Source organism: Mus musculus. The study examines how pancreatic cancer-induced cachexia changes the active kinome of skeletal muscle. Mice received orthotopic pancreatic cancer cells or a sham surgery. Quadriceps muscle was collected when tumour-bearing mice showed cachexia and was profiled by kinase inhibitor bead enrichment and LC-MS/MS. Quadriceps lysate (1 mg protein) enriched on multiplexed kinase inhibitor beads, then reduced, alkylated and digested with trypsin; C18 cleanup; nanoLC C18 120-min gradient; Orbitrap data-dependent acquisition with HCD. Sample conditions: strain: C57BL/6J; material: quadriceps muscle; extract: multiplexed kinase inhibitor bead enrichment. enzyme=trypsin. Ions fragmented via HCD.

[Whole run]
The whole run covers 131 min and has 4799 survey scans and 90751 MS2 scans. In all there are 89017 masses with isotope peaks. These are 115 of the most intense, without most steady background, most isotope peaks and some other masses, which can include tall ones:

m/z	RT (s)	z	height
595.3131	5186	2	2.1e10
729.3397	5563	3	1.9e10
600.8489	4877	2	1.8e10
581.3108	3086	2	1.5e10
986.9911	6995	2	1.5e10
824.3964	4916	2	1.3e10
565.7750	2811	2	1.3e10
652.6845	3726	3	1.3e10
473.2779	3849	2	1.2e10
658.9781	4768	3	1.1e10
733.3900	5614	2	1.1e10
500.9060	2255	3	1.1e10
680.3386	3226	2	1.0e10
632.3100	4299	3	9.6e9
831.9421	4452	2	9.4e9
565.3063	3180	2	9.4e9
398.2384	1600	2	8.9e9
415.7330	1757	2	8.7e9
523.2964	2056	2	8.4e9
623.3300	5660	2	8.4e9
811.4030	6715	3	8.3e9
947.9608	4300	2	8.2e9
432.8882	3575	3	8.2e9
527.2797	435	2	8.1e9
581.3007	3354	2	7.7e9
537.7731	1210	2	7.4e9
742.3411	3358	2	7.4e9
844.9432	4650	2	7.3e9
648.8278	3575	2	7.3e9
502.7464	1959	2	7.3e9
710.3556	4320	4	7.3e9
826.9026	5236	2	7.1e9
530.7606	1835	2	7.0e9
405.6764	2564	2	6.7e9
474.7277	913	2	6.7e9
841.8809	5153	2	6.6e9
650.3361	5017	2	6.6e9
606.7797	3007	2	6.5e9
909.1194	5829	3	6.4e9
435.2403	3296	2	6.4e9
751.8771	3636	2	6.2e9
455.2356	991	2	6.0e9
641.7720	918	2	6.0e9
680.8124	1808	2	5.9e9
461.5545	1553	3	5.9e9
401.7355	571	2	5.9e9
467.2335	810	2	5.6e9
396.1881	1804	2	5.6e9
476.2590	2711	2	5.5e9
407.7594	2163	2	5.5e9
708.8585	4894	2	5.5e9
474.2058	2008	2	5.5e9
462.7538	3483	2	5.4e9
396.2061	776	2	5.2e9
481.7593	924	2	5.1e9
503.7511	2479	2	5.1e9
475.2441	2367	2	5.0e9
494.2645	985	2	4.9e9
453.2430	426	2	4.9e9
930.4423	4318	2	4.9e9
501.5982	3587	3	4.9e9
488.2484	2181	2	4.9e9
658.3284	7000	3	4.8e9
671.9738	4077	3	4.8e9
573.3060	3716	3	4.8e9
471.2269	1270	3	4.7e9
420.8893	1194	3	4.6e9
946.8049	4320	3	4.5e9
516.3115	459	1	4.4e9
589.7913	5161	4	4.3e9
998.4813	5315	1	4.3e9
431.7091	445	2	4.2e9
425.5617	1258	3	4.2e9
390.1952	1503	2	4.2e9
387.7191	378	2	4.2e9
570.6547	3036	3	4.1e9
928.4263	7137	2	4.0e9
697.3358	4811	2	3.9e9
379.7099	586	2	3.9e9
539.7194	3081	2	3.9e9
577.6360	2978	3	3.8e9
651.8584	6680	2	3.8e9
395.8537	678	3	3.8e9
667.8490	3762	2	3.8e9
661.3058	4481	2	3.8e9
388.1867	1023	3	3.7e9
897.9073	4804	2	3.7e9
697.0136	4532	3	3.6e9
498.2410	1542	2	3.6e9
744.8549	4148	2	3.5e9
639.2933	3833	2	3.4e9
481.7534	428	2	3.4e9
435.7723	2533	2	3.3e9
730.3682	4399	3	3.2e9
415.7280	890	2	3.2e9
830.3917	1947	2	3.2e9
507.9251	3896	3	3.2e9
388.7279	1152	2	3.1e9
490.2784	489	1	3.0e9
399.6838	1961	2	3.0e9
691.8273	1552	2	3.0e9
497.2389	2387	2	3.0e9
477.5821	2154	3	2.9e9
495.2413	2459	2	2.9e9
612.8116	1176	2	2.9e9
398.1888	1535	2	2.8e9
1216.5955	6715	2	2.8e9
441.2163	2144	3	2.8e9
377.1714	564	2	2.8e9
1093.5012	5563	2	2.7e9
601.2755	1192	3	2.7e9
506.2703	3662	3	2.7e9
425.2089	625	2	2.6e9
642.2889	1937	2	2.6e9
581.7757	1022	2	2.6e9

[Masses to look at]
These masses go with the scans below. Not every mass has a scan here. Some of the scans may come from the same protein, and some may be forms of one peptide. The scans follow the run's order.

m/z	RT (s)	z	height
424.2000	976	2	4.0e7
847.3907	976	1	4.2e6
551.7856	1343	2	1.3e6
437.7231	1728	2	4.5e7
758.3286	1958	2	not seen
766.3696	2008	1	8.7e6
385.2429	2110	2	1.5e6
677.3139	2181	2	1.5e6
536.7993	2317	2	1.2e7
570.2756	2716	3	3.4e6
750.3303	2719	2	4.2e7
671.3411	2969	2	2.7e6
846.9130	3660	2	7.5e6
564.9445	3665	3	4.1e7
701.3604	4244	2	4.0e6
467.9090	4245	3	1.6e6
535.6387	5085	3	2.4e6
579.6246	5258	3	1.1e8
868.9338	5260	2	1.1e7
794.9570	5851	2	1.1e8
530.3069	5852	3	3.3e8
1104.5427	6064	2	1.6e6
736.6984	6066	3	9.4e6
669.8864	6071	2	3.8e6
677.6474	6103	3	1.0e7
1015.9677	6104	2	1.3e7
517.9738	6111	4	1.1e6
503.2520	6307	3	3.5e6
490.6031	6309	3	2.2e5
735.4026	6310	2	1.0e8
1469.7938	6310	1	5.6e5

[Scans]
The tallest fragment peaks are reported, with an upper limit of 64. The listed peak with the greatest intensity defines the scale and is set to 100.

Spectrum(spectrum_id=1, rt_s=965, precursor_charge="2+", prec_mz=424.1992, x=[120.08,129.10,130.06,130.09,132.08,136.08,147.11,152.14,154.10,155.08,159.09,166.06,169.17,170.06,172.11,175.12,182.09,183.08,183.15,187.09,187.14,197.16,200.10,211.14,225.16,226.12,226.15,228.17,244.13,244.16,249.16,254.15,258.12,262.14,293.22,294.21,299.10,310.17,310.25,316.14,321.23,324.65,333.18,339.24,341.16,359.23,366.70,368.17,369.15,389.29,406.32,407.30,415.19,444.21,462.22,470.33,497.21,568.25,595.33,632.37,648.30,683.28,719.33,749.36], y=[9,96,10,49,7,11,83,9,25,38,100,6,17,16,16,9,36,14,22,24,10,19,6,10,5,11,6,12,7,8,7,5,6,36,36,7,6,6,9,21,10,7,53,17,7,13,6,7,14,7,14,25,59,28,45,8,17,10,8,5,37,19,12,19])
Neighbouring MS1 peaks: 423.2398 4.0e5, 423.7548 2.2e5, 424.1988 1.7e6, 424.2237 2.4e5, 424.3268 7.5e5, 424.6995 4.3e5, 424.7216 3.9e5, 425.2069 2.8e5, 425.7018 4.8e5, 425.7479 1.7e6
Annotated peaks:
y1	147.11
y2	262.14
y3	333.18
y4	462.22
y5	648.30
y5++	324.65
y6	719.33
b2	200.10
y1-H2O	129.10
y1-NH3	130.09
y2-H2O	244.13
y4-H2O	444.21
y5-NH3++	316.14
b2-H2O	182.09
b2-NH3	183.08
b3-H2O	368.17
b3-NH3	369.15
b4-H2O	497.21
b5-H2O	568.25
b6-H2O	683.28
a2	172.11
p-H2O++	415.19
AW internal	258.12
imm W	159.09
Peptide call: QAWEADK
Reliability: very strong, 99%

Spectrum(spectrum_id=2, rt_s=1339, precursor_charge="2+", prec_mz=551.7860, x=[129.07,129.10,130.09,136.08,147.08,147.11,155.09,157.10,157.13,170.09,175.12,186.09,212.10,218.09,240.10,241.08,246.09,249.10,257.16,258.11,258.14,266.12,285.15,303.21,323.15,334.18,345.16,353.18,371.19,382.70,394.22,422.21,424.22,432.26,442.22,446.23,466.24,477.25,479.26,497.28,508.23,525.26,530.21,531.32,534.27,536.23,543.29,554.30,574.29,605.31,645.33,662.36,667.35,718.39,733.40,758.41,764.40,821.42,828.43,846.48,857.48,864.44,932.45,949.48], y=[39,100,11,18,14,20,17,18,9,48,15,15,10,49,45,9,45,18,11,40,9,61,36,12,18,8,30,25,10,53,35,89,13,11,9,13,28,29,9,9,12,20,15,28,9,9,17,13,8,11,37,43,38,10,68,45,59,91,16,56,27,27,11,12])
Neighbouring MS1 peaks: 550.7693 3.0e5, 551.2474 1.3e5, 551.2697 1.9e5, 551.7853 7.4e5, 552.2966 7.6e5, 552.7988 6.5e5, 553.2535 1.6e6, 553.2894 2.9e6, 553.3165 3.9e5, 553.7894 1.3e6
Annotated peaks:
y1	147.11
y4	446.23
y5	574.29
y6	645.33
y7	758.41
y8	857.48
b2	246.09
b3	345.16
y1-H2O	129.10
y1-NH3	130.09
a2	218.09
Peptide call: NMVLAQNNAK
Reliability: very strong, 99%

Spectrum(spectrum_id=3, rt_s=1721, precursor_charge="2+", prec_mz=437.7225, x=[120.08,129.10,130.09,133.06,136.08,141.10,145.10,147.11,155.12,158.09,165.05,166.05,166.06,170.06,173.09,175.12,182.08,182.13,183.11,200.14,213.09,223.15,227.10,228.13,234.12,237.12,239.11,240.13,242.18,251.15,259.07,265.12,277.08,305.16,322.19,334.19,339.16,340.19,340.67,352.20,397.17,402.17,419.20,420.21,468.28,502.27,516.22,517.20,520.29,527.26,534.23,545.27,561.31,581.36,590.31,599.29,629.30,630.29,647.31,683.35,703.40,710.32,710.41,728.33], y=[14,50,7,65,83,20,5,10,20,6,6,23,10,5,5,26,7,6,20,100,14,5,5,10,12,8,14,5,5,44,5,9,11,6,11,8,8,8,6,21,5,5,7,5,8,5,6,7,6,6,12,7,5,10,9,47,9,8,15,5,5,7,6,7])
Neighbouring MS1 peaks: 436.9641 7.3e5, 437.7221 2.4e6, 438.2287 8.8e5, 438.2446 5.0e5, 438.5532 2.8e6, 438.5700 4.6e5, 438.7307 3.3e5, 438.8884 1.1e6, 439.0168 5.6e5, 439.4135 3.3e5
Annotated peaks:
y1	133.06
y3	397.17
y4	534.23
y5	647.31
b2	228.13
y4-H2O	516.22
y4-NH3	517.20
y5-H2O	629.30
y5-NH3	630.29
b5-H2O	561.31
a2	200.14
IHT-H2O internal	334.19
IHT internal	352.20
HTY internal	402.17
imm Y	136.08
Peptide call: NIIHTYN
Reliability: strong, 95%

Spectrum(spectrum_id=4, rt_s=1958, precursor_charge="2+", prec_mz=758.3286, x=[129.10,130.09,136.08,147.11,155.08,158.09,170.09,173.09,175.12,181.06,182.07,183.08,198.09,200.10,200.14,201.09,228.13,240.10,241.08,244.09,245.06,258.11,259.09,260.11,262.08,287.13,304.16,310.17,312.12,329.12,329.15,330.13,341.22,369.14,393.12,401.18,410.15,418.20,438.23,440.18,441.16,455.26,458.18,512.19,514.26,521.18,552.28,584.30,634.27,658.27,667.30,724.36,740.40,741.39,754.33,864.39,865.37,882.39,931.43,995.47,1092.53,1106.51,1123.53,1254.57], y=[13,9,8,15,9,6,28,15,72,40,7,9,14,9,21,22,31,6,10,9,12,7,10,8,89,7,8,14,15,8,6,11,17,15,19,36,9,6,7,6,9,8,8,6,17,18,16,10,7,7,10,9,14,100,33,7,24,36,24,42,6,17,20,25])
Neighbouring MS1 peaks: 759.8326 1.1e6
Annotated peaks:
y1	147.11
y2	310.17
y3	438.23
y4	552.28
y5	667.30
y6	754.33
y7	882.39
y8	995.47
y9	1123.53
y10	1254.57
b2	262.08
b3	393.12
b4	521.18
b5	634.27
y1-H2O	129.10
y1-NH3	130.09
y7-H2O	864.39
y7-NH3	865.37
y9-NH3	1106.51
b2-CH4SO	198.09
b2-NH3	245.06
imm Y	136.08
Peptide call: NM(+15.99)MQIQSDNQYK
Reliability: very strong, 99%

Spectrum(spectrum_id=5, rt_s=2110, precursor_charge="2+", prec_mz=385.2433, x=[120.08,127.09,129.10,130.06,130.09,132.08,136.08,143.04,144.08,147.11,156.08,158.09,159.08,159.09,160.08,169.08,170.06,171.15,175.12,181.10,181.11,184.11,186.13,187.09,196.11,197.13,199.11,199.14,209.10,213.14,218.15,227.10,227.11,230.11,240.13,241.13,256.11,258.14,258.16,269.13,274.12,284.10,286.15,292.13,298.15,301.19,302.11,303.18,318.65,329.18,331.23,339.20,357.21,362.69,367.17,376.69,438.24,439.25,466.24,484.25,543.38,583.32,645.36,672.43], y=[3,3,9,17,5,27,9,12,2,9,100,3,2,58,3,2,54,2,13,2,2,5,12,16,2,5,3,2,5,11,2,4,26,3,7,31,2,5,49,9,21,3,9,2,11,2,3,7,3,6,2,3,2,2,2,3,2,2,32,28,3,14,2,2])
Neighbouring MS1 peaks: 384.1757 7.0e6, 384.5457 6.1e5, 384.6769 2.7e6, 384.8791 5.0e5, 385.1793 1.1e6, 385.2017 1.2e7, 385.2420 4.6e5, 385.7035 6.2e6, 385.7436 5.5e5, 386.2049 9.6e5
Annotated peaks:
y1	147.11
y2	218.15
y3	331.23
y5	543.38
y6	672.43
b2	227.10
b4	439.25
y1-H2O	129.10
y1-NH3	130.09
a2	199.11
Peptide call: PEIVLAK
Reliability: weak, 60%

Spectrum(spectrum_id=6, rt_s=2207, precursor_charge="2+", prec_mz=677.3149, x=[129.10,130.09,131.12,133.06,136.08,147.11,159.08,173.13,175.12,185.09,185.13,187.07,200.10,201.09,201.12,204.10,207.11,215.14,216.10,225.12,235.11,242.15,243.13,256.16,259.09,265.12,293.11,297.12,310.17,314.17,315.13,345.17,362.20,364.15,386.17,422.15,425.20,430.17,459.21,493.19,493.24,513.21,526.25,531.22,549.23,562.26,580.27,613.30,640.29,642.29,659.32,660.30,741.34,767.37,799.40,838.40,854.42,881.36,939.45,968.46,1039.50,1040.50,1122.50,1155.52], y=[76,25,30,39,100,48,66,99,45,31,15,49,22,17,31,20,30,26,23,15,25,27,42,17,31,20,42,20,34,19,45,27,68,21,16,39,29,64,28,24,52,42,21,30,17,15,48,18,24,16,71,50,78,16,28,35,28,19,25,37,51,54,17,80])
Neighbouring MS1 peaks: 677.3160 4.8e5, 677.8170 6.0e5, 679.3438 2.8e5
Annotated peaks:
y1	147.11
y2	310.17
y3	425.20
y4	526.25
y5	640.29
y6	741.34
y7	854.42
y8	968.46
y9	1039.50
b2	187.07
b3	315.13
b4	386.17
y1-H2O	129.10
y1-NH3	130.09
b3-H2O	297.12
a2	159.08
imm Y	136.08
y9 isotope	1040.50
Peptide call: DAQANITNTN(+0.98)YK
Reliability: very strong, 98%

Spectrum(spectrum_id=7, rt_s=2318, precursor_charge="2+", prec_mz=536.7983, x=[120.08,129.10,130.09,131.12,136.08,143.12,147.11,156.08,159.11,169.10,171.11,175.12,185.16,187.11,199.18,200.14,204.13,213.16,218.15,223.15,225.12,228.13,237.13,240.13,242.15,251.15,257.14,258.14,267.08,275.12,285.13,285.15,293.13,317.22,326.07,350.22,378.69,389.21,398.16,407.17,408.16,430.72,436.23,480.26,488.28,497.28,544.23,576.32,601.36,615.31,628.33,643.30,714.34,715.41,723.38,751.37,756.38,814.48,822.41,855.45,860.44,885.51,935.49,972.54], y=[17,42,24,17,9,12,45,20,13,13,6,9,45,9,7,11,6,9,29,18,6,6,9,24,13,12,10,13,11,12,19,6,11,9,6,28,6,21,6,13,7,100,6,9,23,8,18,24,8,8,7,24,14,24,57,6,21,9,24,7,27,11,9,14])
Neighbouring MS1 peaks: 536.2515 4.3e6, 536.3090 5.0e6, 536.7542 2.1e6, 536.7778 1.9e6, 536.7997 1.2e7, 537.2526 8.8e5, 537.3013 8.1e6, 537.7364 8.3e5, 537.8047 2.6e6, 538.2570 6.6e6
Annotated peaks:
y1	147.11
y2	218.15
y3	317.22
y5	576.32
y6	723.38
y7	860.44
y7++	430.72
y8++	480.26
b2	213.16
b3	350.22
b4	497.28
b5	628.33
b6	756.38
b6++	378.69
b7	855.45
y1-H2O	129.10
y1-NH3	130.09
y2-H2O	200.14
a2	185.16
VA-CO internal	143.12
VA internal	171.11
QV internal	228.13
VH internal	237.13
HF-CO internal	257.14
HF internal	285.13
FMQ internal	407.17
HFMQ internal	544.23
imm F	120.08
Peptide call: LVHFMQVAK
Reliability: very strong, 99%

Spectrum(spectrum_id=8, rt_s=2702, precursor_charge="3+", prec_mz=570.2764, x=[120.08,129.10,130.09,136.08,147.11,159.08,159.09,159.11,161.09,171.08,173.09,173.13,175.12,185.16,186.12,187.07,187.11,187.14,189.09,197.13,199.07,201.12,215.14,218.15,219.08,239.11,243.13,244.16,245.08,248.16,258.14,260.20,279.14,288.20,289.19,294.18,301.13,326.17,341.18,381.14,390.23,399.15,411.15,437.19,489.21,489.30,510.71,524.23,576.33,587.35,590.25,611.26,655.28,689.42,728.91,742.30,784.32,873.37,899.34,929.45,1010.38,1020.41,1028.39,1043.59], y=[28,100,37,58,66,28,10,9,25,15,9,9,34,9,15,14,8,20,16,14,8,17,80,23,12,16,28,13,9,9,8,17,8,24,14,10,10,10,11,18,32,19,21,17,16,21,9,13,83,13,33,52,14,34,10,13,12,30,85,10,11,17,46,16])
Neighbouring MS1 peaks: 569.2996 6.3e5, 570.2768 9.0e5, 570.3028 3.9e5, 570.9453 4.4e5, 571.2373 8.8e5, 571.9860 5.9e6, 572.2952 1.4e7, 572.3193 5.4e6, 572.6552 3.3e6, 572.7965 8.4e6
Annotated peaks:
y1	147.11
y2	218.15
y3	289.19
y4	390.23
y5	489.30
y6	576.33
y7	689.42
b2	189.09
b4	489.21
b5	590.25
b8	873.37
b8++	437.19
b9	1020.41
b9++	510.71
y1-H2O	129.10
y1-NH3	130.09
y2-NH3	201.12
y4-NH3++	187.11
b2-H2O	171.08
a2	161.09
imm Y	136.08
Peptide call: TSYHTPADM(+15.99)LSVTAAK
Reliability: very strong, 99%

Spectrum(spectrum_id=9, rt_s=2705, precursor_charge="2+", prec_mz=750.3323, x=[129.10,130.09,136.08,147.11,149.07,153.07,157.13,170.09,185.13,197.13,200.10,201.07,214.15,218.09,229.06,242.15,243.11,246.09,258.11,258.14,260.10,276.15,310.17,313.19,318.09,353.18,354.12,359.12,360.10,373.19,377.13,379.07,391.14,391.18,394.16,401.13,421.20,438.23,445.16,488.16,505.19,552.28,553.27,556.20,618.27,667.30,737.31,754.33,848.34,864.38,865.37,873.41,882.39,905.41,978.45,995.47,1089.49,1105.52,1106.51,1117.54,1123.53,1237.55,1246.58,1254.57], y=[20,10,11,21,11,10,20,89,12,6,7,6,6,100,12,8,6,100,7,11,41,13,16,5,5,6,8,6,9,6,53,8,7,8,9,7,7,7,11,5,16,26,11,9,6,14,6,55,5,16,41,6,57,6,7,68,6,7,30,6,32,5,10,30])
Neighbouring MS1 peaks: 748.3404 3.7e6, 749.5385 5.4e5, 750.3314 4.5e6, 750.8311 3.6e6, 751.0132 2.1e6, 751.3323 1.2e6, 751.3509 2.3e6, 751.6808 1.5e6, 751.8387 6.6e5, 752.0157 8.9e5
Against scan 4, this peptide measures about 15.99 Da lighter. The peaks in common include that scan's y3, y4, y5, y6, y7, y8, y9 and y10. Moved by the same mass: scan 4's b2 to 246.09, b3 to 377.13, b4 to 505.19, b5 to 618.27.
Annotated peaks:
y1	147.11
y2	310.17
y3	438.23
y4	552.28
y5	667.30
y6	754.33
y7	882.39
y8	995.47
y9	1123.53
y10	1254.57
b2	246.09
b3	377.13
b4	505.19
b5	618.27
y1-H2O	129.10
y1-NH3	130.09
y3-NH3	421.20
y6-NH3	737.31
y7-H2O	864.38
y7-NH3	865.37
y8-NH3	978.45
y9-H2O	1105.52
y9-NH3	1106.51
y9-H2O++	553.27
y10-NH3	1237.55
b2-NH3	229.06
b3-H2O	359.12
b3-NH3	360.10
b4-NH3	488.16
a2	218.09
QI-CO internal	214.15
QI internal	242.15
NQ internal	243.11
MQ internal	260.10
MQI internal	373.19
MMQ internal	391.14
QSDN internal	445.16
imm Y	136.08
Peptide call: NMMQIQSDNQYK
Reliability: very strong, 99%

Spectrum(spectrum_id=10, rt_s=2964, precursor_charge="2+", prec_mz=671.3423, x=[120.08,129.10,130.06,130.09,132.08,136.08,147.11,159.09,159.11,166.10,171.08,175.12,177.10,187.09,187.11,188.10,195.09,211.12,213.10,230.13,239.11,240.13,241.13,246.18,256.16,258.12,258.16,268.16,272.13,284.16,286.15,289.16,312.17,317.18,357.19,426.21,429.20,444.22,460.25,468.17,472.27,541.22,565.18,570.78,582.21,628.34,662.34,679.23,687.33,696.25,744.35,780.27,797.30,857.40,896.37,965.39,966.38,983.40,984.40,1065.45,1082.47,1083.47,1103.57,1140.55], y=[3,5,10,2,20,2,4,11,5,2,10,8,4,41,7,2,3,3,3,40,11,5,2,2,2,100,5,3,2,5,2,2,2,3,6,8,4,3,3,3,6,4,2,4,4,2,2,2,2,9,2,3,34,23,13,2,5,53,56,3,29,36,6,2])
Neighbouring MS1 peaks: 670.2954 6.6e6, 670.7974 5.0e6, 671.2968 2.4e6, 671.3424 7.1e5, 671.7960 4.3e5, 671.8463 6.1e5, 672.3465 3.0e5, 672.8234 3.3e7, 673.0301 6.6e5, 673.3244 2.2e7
Annotated peaks: none made
Peptide call: no reliable match

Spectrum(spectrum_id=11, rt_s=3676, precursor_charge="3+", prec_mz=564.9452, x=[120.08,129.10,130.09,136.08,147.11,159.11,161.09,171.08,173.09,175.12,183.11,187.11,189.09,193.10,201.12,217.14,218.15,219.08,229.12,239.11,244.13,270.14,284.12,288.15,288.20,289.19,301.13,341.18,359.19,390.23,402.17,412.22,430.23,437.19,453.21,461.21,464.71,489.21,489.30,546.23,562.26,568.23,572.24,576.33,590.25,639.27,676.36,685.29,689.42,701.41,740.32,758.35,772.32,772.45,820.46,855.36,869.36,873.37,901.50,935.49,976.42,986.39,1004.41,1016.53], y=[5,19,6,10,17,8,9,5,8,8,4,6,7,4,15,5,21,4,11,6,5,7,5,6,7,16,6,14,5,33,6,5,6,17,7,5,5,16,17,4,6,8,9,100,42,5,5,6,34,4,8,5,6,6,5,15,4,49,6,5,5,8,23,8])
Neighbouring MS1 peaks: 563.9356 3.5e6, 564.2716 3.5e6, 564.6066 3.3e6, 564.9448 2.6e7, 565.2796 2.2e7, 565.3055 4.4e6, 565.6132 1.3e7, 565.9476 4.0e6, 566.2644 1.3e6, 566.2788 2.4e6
Compared with scan 8, the neutral mass is about 15.99 Da lighter. Shared peaks include scan 8's b8++, y1, y2, y3, y4, y5, y6 and y7. Moved by the same mass: that scan's b9 to 1004.41.
Annotated peaks:
y1	147.11
y2	218.15
y3	289.19
y4	390.23
y5	489.30
y6	576.33
y7	689.42
y8	820.46
y9	935.49
b2	189.09
b4	489.21
b5	590.25
b7	758.35
b8	873.37
b8++	437.19
b9	1004.41
y1-H2O	129.10
y1-NH3	130.09
y2-NH3	201.12
y4-NH3++	187.11
b2-H2O	171.08
b5-H2O	572.24
b8-H2O	855.36
b9-H2O	986.39
a2	161.09
a4	461.21
a5	562.26
a9	976.42
TA internal	173.09
HT internal	239.11
TPA internal	270.14
PAD internal	284.12
SVT internal	288.15
YH internal	301.13
SVTA internal	359.19
YHT internal	402.17
imm Y	136.08
Peptide call: TSYHTPADMLSVTAAK
Reliability: very strong, 99%
Probable second peptide in the scan: DKYTTVLETADYDR, 3+, precursor 563.93. Ions: y1 175.12, b2 244.13, y3 453.21, y4 568.23, y5 639.27, y6 740.32, y7 869.36

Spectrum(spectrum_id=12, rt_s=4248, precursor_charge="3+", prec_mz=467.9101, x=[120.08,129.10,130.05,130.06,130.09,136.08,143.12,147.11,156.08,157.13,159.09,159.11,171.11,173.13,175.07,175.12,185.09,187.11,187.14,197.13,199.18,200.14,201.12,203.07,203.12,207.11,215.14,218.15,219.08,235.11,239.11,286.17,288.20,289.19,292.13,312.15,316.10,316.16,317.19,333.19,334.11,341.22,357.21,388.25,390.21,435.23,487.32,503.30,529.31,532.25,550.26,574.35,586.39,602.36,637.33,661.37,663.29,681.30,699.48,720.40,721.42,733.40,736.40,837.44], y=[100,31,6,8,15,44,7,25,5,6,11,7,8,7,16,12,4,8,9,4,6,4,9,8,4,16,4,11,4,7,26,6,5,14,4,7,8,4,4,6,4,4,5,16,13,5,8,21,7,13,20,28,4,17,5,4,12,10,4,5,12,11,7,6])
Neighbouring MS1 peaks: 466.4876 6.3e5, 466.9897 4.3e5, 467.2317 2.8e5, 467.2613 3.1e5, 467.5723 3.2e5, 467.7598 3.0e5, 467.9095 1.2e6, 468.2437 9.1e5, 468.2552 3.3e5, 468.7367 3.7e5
Annotated peaks:
y1	147.11
y2	218.15
y3	289.19
y4	388.25
y5	487.32
y6	574.35
y7	721.42
b2	239.11
b4	435.23
b5	550.26
b6	681.30
y1-H2O	129.10
y1-NH3	130.09
y2-H2O	200.14
y2-NH3	201.12
b5-H2O	532.25
b6-H2O	663.29
VA-CO internal	143.12
SV-CO internal	159.11
VA internal	171.11
SV internal	187.11
PV internal	197.13
FS-CO internal	207.11
FS internal	235.11
SVV internal	286.17
PVD internal	312.15
VVAA internal	341.22
SVVA internal	357.21
imm F	120.08
Peptide call: HTPVDMFSVVAAK
Reliability: very strong, 99%

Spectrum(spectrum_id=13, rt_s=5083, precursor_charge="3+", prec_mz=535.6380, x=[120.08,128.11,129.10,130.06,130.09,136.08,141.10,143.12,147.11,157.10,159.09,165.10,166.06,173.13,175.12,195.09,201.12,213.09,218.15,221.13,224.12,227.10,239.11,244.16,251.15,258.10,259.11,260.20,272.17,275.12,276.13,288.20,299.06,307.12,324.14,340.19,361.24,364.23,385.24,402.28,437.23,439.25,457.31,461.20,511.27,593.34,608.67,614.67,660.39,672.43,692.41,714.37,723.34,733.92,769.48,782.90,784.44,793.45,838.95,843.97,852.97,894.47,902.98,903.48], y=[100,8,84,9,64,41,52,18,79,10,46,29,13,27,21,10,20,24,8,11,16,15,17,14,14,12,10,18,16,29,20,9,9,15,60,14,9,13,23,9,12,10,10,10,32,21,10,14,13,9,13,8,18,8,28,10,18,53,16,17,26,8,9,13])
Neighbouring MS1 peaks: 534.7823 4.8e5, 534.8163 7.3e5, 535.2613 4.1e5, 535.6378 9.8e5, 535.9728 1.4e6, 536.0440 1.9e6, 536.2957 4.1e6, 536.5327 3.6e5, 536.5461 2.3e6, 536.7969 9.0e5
Annotated peaks:
y1	147.11
y2	218.15
y6	672.43
y7	769.48
y7++	385.24
b2	251.15
b3	364.23
b4	511.27
b6	723.34
y1-H2O	129.10
y1-NH3	130.09
y2-NH3	201.12
IPE internal	340.19
PEIV internal	439.25
Peptide call: IHIM(+15.99)PDIPEIVLAK
Reliability: very strong, 99%

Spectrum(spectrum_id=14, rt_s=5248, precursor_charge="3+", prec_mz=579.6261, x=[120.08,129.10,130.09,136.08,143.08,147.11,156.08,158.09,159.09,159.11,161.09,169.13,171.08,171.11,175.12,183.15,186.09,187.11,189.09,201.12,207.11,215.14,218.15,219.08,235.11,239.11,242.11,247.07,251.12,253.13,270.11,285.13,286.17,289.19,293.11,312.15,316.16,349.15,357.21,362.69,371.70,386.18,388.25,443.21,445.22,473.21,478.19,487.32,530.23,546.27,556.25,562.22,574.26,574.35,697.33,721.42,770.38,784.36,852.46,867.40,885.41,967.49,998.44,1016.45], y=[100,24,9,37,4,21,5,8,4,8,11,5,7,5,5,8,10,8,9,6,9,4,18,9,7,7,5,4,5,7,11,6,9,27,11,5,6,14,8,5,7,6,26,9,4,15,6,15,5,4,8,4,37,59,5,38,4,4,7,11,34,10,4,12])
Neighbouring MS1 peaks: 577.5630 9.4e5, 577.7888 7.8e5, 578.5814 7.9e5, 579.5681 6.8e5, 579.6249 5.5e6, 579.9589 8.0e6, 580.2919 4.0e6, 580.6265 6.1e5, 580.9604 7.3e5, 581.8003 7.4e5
Relative to scan 12, the neutral mass is about 335.15 Da heavier. Shared peaks include scan 12's y1, y2, y3, y4, y5, y6 and y7. Shifted by that mass: scan 12's b2 to 574.26 (b5 here), b4 to 770.38 (b7 here), b5 to 885.41 (b8 here), b6 to 1016.45 (b9 here).
Annotated peaks:
y1	147.11
y2	218.15
y3	289.19
y4	388.25
y5	487.32
y6	574.35
y7	721.42
y8	852.46
y9	967.49
b2	189.09
b4	473.21
b5	574.26
b7	770.38
b8	885.41
b8++	443.21
b9	1016.45
y1-H2O	129.10
y1-NH3	130.09
y2-NH3	201.12
b2-H2O	171.08
b5-H2O	556.25
b8-H2O	867.40
b9-H2O	998.44
a2	161.09
a4	445.22
a5	546.27
AA internal	143.08
SV-CO internal	159.11
VA internal	171.11
SV internal	187.11
SF-CO internal	207.11
DM-CO internal	219.08
SF internal	235.11
HT internal	239.11
DM internal	247.07
FH internal	285.13
SVV internal	286.17
PVD internal	312.15
SVVA internal	357.21
FHT internal	386.18
imm F	120.08
Peptide call: TSFHTPVDMFSVVAAK
Reliability: very strong, 99%

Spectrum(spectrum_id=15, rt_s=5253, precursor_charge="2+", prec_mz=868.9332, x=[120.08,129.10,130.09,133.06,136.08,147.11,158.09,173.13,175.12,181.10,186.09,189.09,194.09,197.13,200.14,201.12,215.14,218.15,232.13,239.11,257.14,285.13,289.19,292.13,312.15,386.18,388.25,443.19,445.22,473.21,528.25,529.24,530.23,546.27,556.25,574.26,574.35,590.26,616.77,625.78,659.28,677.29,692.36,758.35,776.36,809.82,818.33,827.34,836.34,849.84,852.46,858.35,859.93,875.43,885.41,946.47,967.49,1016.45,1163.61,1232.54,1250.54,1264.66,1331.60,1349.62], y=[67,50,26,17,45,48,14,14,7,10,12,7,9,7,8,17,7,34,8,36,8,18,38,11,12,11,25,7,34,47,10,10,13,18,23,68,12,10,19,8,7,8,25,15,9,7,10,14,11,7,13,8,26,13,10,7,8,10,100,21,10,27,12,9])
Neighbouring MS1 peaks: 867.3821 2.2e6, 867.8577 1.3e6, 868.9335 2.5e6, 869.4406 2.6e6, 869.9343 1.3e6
Same neutral mass as scan 14, in a different charge state and at about the same time. Recurring here: scan 14's b8, b9, y1, y2, y3, y4, y8 and y9.
Annotated peaks:
y1	147.11
y2	218.15
y3	289.19
y4	388.25
y8	852.46
y9	967.49
y11	1163.61
y12	1264.66
b2	189.09
b4	473.21
b5	574.26
b8	885.41
b9	1016.45
b11	1250.54
b11++	625.78
b12	1349.62
y1-H2O	129.10
y1-NH3	130.09
y2-H2O	200.14
y2-NH3	201.12
y13-H2O++	692.36
b5-H2O	556.25
b11-H2O	1232.54
b11-H2O++	616.77
b12-H2O	1331.60
a4	445.22
a5	546.27
p-H2O++	859.93
PV internal	197.13
HT internal	239.11
FH-CO internal	257.14
FH internal	285.13
PVD internal	312.15
FHT internal	386.18
PVDM internal	443.19
PVDMF internal	590.26
PVDMFS internal	677.29
imm F	120.08
Peptide call: TSFHTPVDMFSVVAAK
Reliability: very strong, 99%

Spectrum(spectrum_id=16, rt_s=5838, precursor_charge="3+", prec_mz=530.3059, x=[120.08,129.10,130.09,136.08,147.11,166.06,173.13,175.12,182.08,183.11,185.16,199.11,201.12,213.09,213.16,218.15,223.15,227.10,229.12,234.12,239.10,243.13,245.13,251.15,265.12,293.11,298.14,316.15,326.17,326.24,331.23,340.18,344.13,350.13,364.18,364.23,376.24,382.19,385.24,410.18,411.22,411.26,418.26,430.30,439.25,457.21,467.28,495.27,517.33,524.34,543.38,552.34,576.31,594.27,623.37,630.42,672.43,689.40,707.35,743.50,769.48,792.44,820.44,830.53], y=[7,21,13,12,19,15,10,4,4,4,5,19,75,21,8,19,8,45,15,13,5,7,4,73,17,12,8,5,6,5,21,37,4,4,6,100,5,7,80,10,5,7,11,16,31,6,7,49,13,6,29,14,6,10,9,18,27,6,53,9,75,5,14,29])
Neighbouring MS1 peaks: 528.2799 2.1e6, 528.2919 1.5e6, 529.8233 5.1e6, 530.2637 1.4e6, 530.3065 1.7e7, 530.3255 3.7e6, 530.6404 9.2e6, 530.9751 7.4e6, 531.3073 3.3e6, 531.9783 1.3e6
Relative to scan 13, the neutral mass is about 16.00 Da lighter. The peaks in common include scan 13's b2, b3, y1, y2, y6, y7 and y7++. Moved by the same mass: scan 13's b4 to 495.27, b6 to 707.35.
Annotated peaks:
y1	147.11
y2	218.15
y3	331.23
y4	430.30
y5	543.38
y6	672.43
y7	769.48
y7++	385.24
b2	251.15
b3	364.23
b4	495.27
b6	707.35
b7	820.44
y1-H2O	129.10
y1-NH3	130.09
y2-NH3	201.12
y7-H2O++	376.24
a2	223.15
a4	467.28
a7	792.44
IV-CO internal	185.16
PE-CO internal	199.11
PD internal	213.09
IV internal	213.16
PE internal	227.10
EI internal	243.13
IM internal	245.13
PDI internal	326.17
IVL internal	326.24
IPE internal	340.18
MPD internal	344.13
HIM internal	382.19
PEIV internal	439.25
IMPD internal	457.21
PEIVL internal	552.34
PEIVLA internal	623.37
Peptide call: IHIMPDIPEIVLAK
Reliability: very strong, 99%
Probable second peptide in the scan: DLSLIVTGLK, 2+, precursor 529.82. Ions: b2 229.12, b3 316.15, y4 418.26, y5 517.33, y6 630.42, y7 743.50, y8 830.53

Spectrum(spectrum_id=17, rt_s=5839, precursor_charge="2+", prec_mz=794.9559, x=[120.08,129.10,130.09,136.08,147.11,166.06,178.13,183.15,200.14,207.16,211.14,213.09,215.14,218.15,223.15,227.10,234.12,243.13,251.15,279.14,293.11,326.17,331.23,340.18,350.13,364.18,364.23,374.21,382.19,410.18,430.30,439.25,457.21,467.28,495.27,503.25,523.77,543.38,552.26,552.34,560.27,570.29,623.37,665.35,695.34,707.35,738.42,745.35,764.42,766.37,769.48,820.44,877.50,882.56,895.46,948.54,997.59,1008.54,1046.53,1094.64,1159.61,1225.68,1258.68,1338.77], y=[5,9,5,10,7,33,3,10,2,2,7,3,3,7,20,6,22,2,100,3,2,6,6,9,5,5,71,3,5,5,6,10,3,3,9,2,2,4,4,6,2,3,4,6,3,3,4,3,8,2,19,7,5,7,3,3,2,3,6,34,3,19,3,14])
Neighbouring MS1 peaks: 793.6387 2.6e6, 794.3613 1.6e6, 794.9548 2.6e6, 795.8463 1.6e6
The same neutral mass as scan 16, in a different charge state and at about the same time. Recurring here: that scan's b6, b7, y1, y2, y3, y4, y5 and y7.
Annotated peaks:
y1	147.11
y2	218.15
y3	331.23
y4	430.30
y5	543.38
y7	769.48
y8	882.56
y9	997.59
y10	1094.64
y11	1225.68
y12	1338.77
y13++	738.42
b2	251.15
b3	364.23
b4	495.27
b6	707.35
b7	820.44
b9	1046.53
b9++	523.77
b10	1159.61
b11	1258.68
y1-H2O	129.10
y1-NH3	130.09
y2-H2O	200.14
a2	223.15
a4	467.28
IP-CO internal	183.15
IP internal	211.14
PD internal	213.09
EI-CO internal	215.14
PE internal	227.10
EI internal	243.13
PDI internal	326.17
IPE internal	340.18
HIM internal	382.19
PEIV internal	439.25
IMPD internal	457.21
PDIPE internal	552.26
PEIVL internal	552.34
PEIVLA internal	623.37
PDIPEI internal	665.35
Peptide call: IHIMPDIPEIVLAK
Reliability: very strong, 99%

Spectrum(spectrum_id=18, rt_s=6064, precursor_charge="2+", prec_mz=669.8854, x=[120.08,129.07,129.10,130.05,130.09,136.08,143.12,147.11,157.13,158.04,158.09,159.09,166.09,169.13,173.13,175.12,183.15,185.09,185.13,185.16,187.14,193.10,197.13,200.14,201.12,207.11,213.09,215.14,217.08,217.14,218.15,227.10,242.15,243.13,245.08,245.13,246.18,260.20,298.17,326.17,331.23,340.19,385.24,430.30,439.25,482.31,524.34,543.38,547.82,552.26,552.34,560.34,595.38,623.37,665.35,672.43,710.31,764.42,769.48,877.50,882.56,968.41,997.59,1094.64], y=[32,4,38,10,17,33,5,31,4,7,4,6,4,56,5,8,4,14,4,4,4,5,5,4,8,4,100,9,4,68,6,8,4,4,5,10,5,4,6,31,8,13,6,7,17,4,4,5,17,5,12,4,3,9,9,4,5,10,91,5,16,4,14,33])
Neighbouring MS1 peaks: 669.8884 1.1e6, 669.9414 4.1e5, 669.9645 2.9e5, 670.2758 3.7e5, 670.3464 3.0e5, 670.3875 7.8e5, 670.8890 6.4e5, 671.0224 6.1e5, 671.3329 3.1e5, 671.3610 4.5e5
Compared with scan 16, the neutral mass is about 250.14 Da lighter. Recurring here: scan 16's y1, y2, y3, y4, y5, y6, y7 and y7++. Shifted by that mass: that scan's b4 to 245.13 (b2 here).
Annotated peaks:
y1	147.11
y2	218.15
y3	331.23
y4	430.30
y5	543.38
y6	672.43
y7	769.48
y7++	385.24
y8	882.56
y9	997.59
y10	1094.64
y10++	547.82
b2	245.13
y1-H2O	129.10
y1-NH3	130.09
y2-H2O	200.14
y2-NH3	201.12
a2	217.14
PDI internal	326.17
IPE internal	340.19
PEIV internal	439.25
PDIPE internal	552.26
PEIVL internal	552.34
PEIVLA internal	623.37
PDIPEI internal	665.35
Peptide call: IMPDIPEIVLAK
Reliability: very strong, 99%

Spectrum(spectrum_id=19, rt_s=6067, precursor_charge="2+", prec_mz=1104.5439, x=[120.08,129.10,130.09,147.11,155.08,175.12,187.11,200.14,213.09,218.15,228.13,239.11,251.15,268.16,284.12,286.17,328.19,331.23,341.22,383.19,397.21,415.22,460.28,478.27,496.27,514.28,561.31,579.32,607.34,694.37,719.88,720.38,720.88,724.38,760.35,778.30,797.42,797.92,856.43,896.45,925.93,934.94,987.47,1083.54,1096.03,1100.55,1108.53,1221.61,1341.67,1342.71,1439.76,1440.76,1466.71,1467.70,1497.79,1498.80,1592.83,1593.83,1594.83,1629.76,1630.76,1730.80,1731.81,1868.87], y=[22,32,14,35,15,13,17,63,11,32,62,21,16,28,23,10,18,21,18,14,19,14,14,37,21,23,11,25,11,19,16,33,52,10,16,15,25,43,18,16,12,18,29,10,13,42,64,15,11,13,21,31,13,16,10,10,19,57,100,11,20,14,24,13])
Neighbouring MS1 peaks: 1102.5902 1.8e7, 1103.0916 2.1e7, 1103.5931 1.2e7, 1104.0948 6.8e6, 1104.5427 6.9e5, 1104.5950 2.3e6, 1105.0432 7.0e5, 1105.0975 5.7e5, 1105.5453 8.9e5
Relative to scan 3, this peptide measures about 1333.64 Da heavier. Shared peaks include that scan's b2. Moved by the same mass: scan 3's y1 to 1466.71 (y13 here), y3 to 1730.80 (y15 here).
Annotated peaks:
y1	147.11
y2	218.15
y3	331.23
y4	460.28
y5	607.34
y6	694.37
y8	896.45
y10	1108.53
y11	1221.61
y13	1466.71
y14	1629.76
y15	1730.80
b2	228.13
b3	341.22
b4	478.27
b5	579.32
b7	856.43
b8	987.47
b9	1100.55
y1-H2O	129.10
y1-NH3	130.09
y16-NH3++	925.93
b5-H2O	561.31
b6-H2O	724.38
a2	200.14
p-NH3++	1096.03
PD internal	213.09
HT internal	239.11
IH internal	251.15
PDA internal	284.12
LPDA internal	397.21
imm F	120.08
y13 isotope	1467.70
y14 isotope	1630.76
y15 isotope	1731.81
Peptide call: NIIHTYNMLPDAMSFELAK
Reliability: very strong, 99%

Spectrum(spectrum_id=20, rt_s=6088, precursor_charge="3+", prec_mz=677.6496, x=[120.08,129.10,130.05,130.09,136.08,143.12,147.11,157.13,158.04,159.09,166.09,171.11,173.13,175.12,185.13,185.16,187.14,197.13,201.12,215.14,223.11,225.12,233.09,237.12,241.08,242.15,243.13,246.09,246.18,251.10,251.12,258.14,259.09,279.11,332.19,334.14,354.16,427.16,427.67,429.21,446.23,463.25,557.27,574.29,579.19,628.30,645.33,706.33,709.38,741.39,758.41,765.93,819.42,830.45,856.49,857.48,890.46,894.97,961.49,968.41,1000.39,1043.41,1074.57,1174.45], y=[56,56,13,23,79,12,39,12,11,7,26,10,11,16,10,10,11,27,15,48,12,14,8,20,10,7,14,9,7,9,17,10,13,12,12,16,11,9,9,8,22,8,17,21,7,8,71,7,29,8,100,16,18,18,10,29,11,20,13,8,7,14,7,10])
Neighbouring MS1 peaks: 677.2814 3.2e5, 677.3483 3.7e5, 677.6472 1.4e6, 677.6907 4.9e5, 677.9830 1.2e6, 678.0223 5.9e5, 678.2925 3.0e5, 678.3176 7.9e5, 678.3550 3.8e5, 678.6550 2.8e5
Against scan 2, the neutral mass is about 928.37 Da heavier. Recurring here: that scan's y1, y4, y5, y6, y7 and y8. Moved by the same mass: scan 2's b2 to 1174.45 (b10 here).
Annotated peaks:
y1	147.11
y3	332.19
y4	446.23
y5	574.29
y6	645.33
y7	758.41
y8	857.48
b2	251.10
b9	1043.41
b10	1174.45
y1-H2O	129.10
y1-NH3	130.09
y2-NH3	201.12
y4-NH3	429.21
y5-NH3	557.27
y6-NH3	628.30
y7-NH3	741.39
b2-H2O	233.09
b3-H2O	334.14
a2	223.11
LA-CO internal	157.13
LA internal	185.13
TL-CO internal	187.14
TL-H2O internal	197.13
TL internal	215.14
MN internal	246.09
imm Y	136.08
Peptide call: YSTLMDSMNMVLAQNNAK
Reliability: very strong, 99%

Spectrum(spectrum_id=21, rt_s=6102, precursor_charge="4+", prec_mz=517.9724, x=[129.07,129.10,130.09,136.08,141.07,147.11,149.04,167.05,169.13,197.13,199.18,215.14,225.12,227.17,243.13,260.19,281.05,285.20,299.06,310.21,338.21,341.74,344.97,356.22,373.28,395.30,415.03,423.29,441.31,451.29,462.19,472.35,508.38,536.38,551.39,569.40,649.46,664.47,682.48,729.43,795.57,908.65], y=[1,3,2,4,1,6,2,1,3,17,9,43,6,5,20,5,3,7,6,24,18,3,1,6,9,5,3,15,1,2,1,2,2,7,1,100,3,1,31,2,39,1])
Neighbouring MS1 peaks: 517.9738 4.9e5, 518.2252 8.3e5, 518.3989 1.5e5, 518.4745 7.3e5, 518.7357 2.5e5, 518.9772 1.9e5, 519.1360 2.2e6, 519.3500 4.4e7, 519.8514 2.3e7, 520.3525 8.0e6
Annotated peaks: none made
Peptide call: unassigned

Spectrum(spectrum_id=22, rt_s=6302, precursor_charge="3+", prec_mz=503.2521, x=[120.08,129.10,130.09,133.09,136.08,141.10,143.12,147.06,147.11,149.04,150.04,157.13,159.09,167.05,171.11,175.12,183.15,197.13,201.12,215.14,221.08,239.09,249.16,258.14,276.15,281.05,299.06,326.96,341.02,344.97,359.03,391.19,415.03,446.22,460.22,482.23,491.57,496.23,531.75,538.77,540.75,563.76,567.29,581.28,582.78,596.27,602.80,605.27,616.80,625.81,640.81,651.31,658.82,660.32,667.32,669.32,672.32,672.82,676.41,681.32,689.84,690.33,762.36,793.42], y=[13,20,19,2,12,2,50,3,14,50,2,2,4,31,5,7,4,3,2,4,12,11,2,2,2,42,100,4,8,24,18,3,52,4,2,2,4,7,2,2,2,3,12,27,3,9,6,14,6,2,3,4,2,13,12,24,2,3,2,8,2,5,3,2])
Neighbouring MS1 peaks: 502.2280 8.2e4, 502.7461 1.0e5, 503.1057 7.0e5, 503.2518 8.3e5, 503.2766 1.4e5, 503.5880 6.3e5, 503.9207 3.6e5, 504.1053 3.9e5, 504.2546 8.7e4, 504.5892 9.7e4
Annotated peaks: none made
Peptide call: unidentified

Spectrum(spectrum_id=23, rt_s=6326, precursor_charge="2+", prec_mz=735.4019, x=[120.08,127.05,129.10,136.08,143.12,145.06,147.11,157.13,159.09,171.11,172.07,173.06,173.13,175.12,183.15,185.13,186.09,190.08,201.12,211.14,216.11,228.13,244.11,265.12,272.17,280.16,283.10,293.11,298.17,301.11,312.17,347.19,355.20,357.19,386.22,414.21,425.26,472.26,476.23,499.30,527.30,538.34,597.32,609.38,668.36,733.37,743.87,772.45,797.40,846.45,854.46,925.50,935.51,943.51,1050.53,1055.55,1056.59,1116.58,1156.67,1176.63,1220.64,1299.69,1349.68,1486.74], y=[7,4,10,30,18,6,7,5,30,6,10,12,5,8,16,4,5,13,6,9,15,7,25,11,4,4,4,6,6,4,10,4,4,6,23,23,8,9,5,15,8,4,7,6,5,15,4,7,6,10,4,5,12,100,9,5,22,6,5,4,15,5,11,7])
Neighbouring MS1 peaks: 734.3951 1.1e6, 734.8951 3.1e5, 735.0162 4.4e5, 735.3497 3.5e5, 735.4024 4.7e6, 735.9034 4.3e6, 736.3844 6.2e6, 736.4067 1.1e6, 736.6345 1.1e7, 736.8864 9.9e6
Annotated peaks:
y1	147.11
y3	347.19
y4	476.23
y7	733.37
y8	846.45
y9	943.51
y9++	472.26
y10	1056.59
y12	1299.69
b2	171.11
b3	228.13
b4	414.21
b5	527.30
y1-H2O	129.10
y9-H2O	925.50
a2	143.12
a4	386.22
a5	499.30
GS-H2O internal	127.05
GS internal	145.06
SL-CO internal	173.13
LP-CO internal	183.15
SL internal	201.12
LP internal	211.14
GW-CO internal	216.11
GW internal	244.11
PLGS internal	355.20
IGW internal	357.19
PLGSLE internal	597.32
imm W	159.09
Peptide call: GIGWLPLGSLEAEK
Reliability: very strong, 99%
Probable second peptide in the scan: DGQPLSLGPHIEIVHEGLDYYALHIR, 4+, precursor 736.38. Ions: b2 173.06, y1 175.12, b3 301.11, y4 538.34, y5 609.38, y6 772.45, y7 935.51, y8 1050.53, y10 1220.64, y11 1349.68, y12 1486.74

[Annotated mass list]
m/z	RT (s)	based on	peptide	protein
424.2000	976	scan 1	QAWEADK	Neb
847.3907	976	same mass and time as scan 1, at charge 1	QAWEADK	Neb
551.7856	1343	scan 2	NMVLAQNNAK	Neb
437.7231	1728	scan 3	NIIHTYN	Neb
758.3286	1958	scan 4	NM(+15.99)MQIQSDNQYK	Neb
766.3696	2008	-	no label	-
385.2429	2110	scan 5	PEIVLAK (uncertain)	Neb, if the peptide is right
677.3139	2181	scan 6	DAQANITNTN(+0.98)YK	Neb
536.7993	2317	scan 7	LVHFMQVAK	Neb
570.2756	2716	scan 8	TSYHTPADM(+15.99)LSVTAAK	Neb
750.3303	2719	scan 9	NMMQIQSDNQYK	Neb
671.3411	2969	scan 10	no label	-
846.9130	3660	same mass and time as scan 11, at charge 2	TSYHTPADMLSVTAAK	Neb
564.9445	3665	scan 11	TSYHTPADMLSVTAAK	Neb
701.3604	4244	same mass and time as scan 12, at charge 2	HTPVDMFSVVAAK	Neb
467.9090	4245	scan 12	HTPVDMFSVVAAK	Neb
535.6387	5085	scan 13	IHIM(+15.99)PDIPEIVLAK	Neb
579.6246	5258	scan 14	TSFHTPVDMFSVVAAK	Neb
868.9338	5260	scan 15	TSFHTPVDMFSVVAAK	Neb
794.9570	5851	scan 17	IHIMPDIPEIVLAK	Neb
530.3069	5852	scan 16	IHIMPDIPEIVLAK	Neb
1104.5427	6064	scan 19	NIIHTYNMLPDAMSFELAK	Neb
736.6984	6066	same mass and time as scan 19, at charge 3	NIIHTYNMLPDAMSFELAK	Neb
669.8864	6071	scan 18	IMPDIPEIVLAK	Neb
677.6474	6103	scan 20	YSTLMDSMNMVLAQNNAK	Neb
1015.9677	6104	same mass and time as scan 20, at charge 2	YSTLMDSMNMVLAQNNAK	Neb
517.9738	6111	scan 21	no label	-
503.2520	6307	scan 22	no label	-
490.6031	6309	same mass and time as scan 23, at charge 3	GIGWLPLGSLEAEK	Neb
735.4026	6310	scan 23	GIGWLPLGSLEAEK	Neb
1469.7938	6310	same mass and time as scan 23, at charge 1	GIGWLPLGSLEAEK	Neb

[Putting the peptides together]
- Scans 1, 2, 3, 4, 6, 7, 8, 9, 11, 12, 13, 14, 15, 16, 17, 18, 19, 20 and 23: 14 peptides of Nebulin (Neb, A0A571BF58). These scans cover residues 1838-1846, 1862-1877, 1890-1920, 1929-1942, 1964-1981, 1990-1996, 1999-2012 and 2106-2133 of its 7523 residues. Scan 5 may belong here too.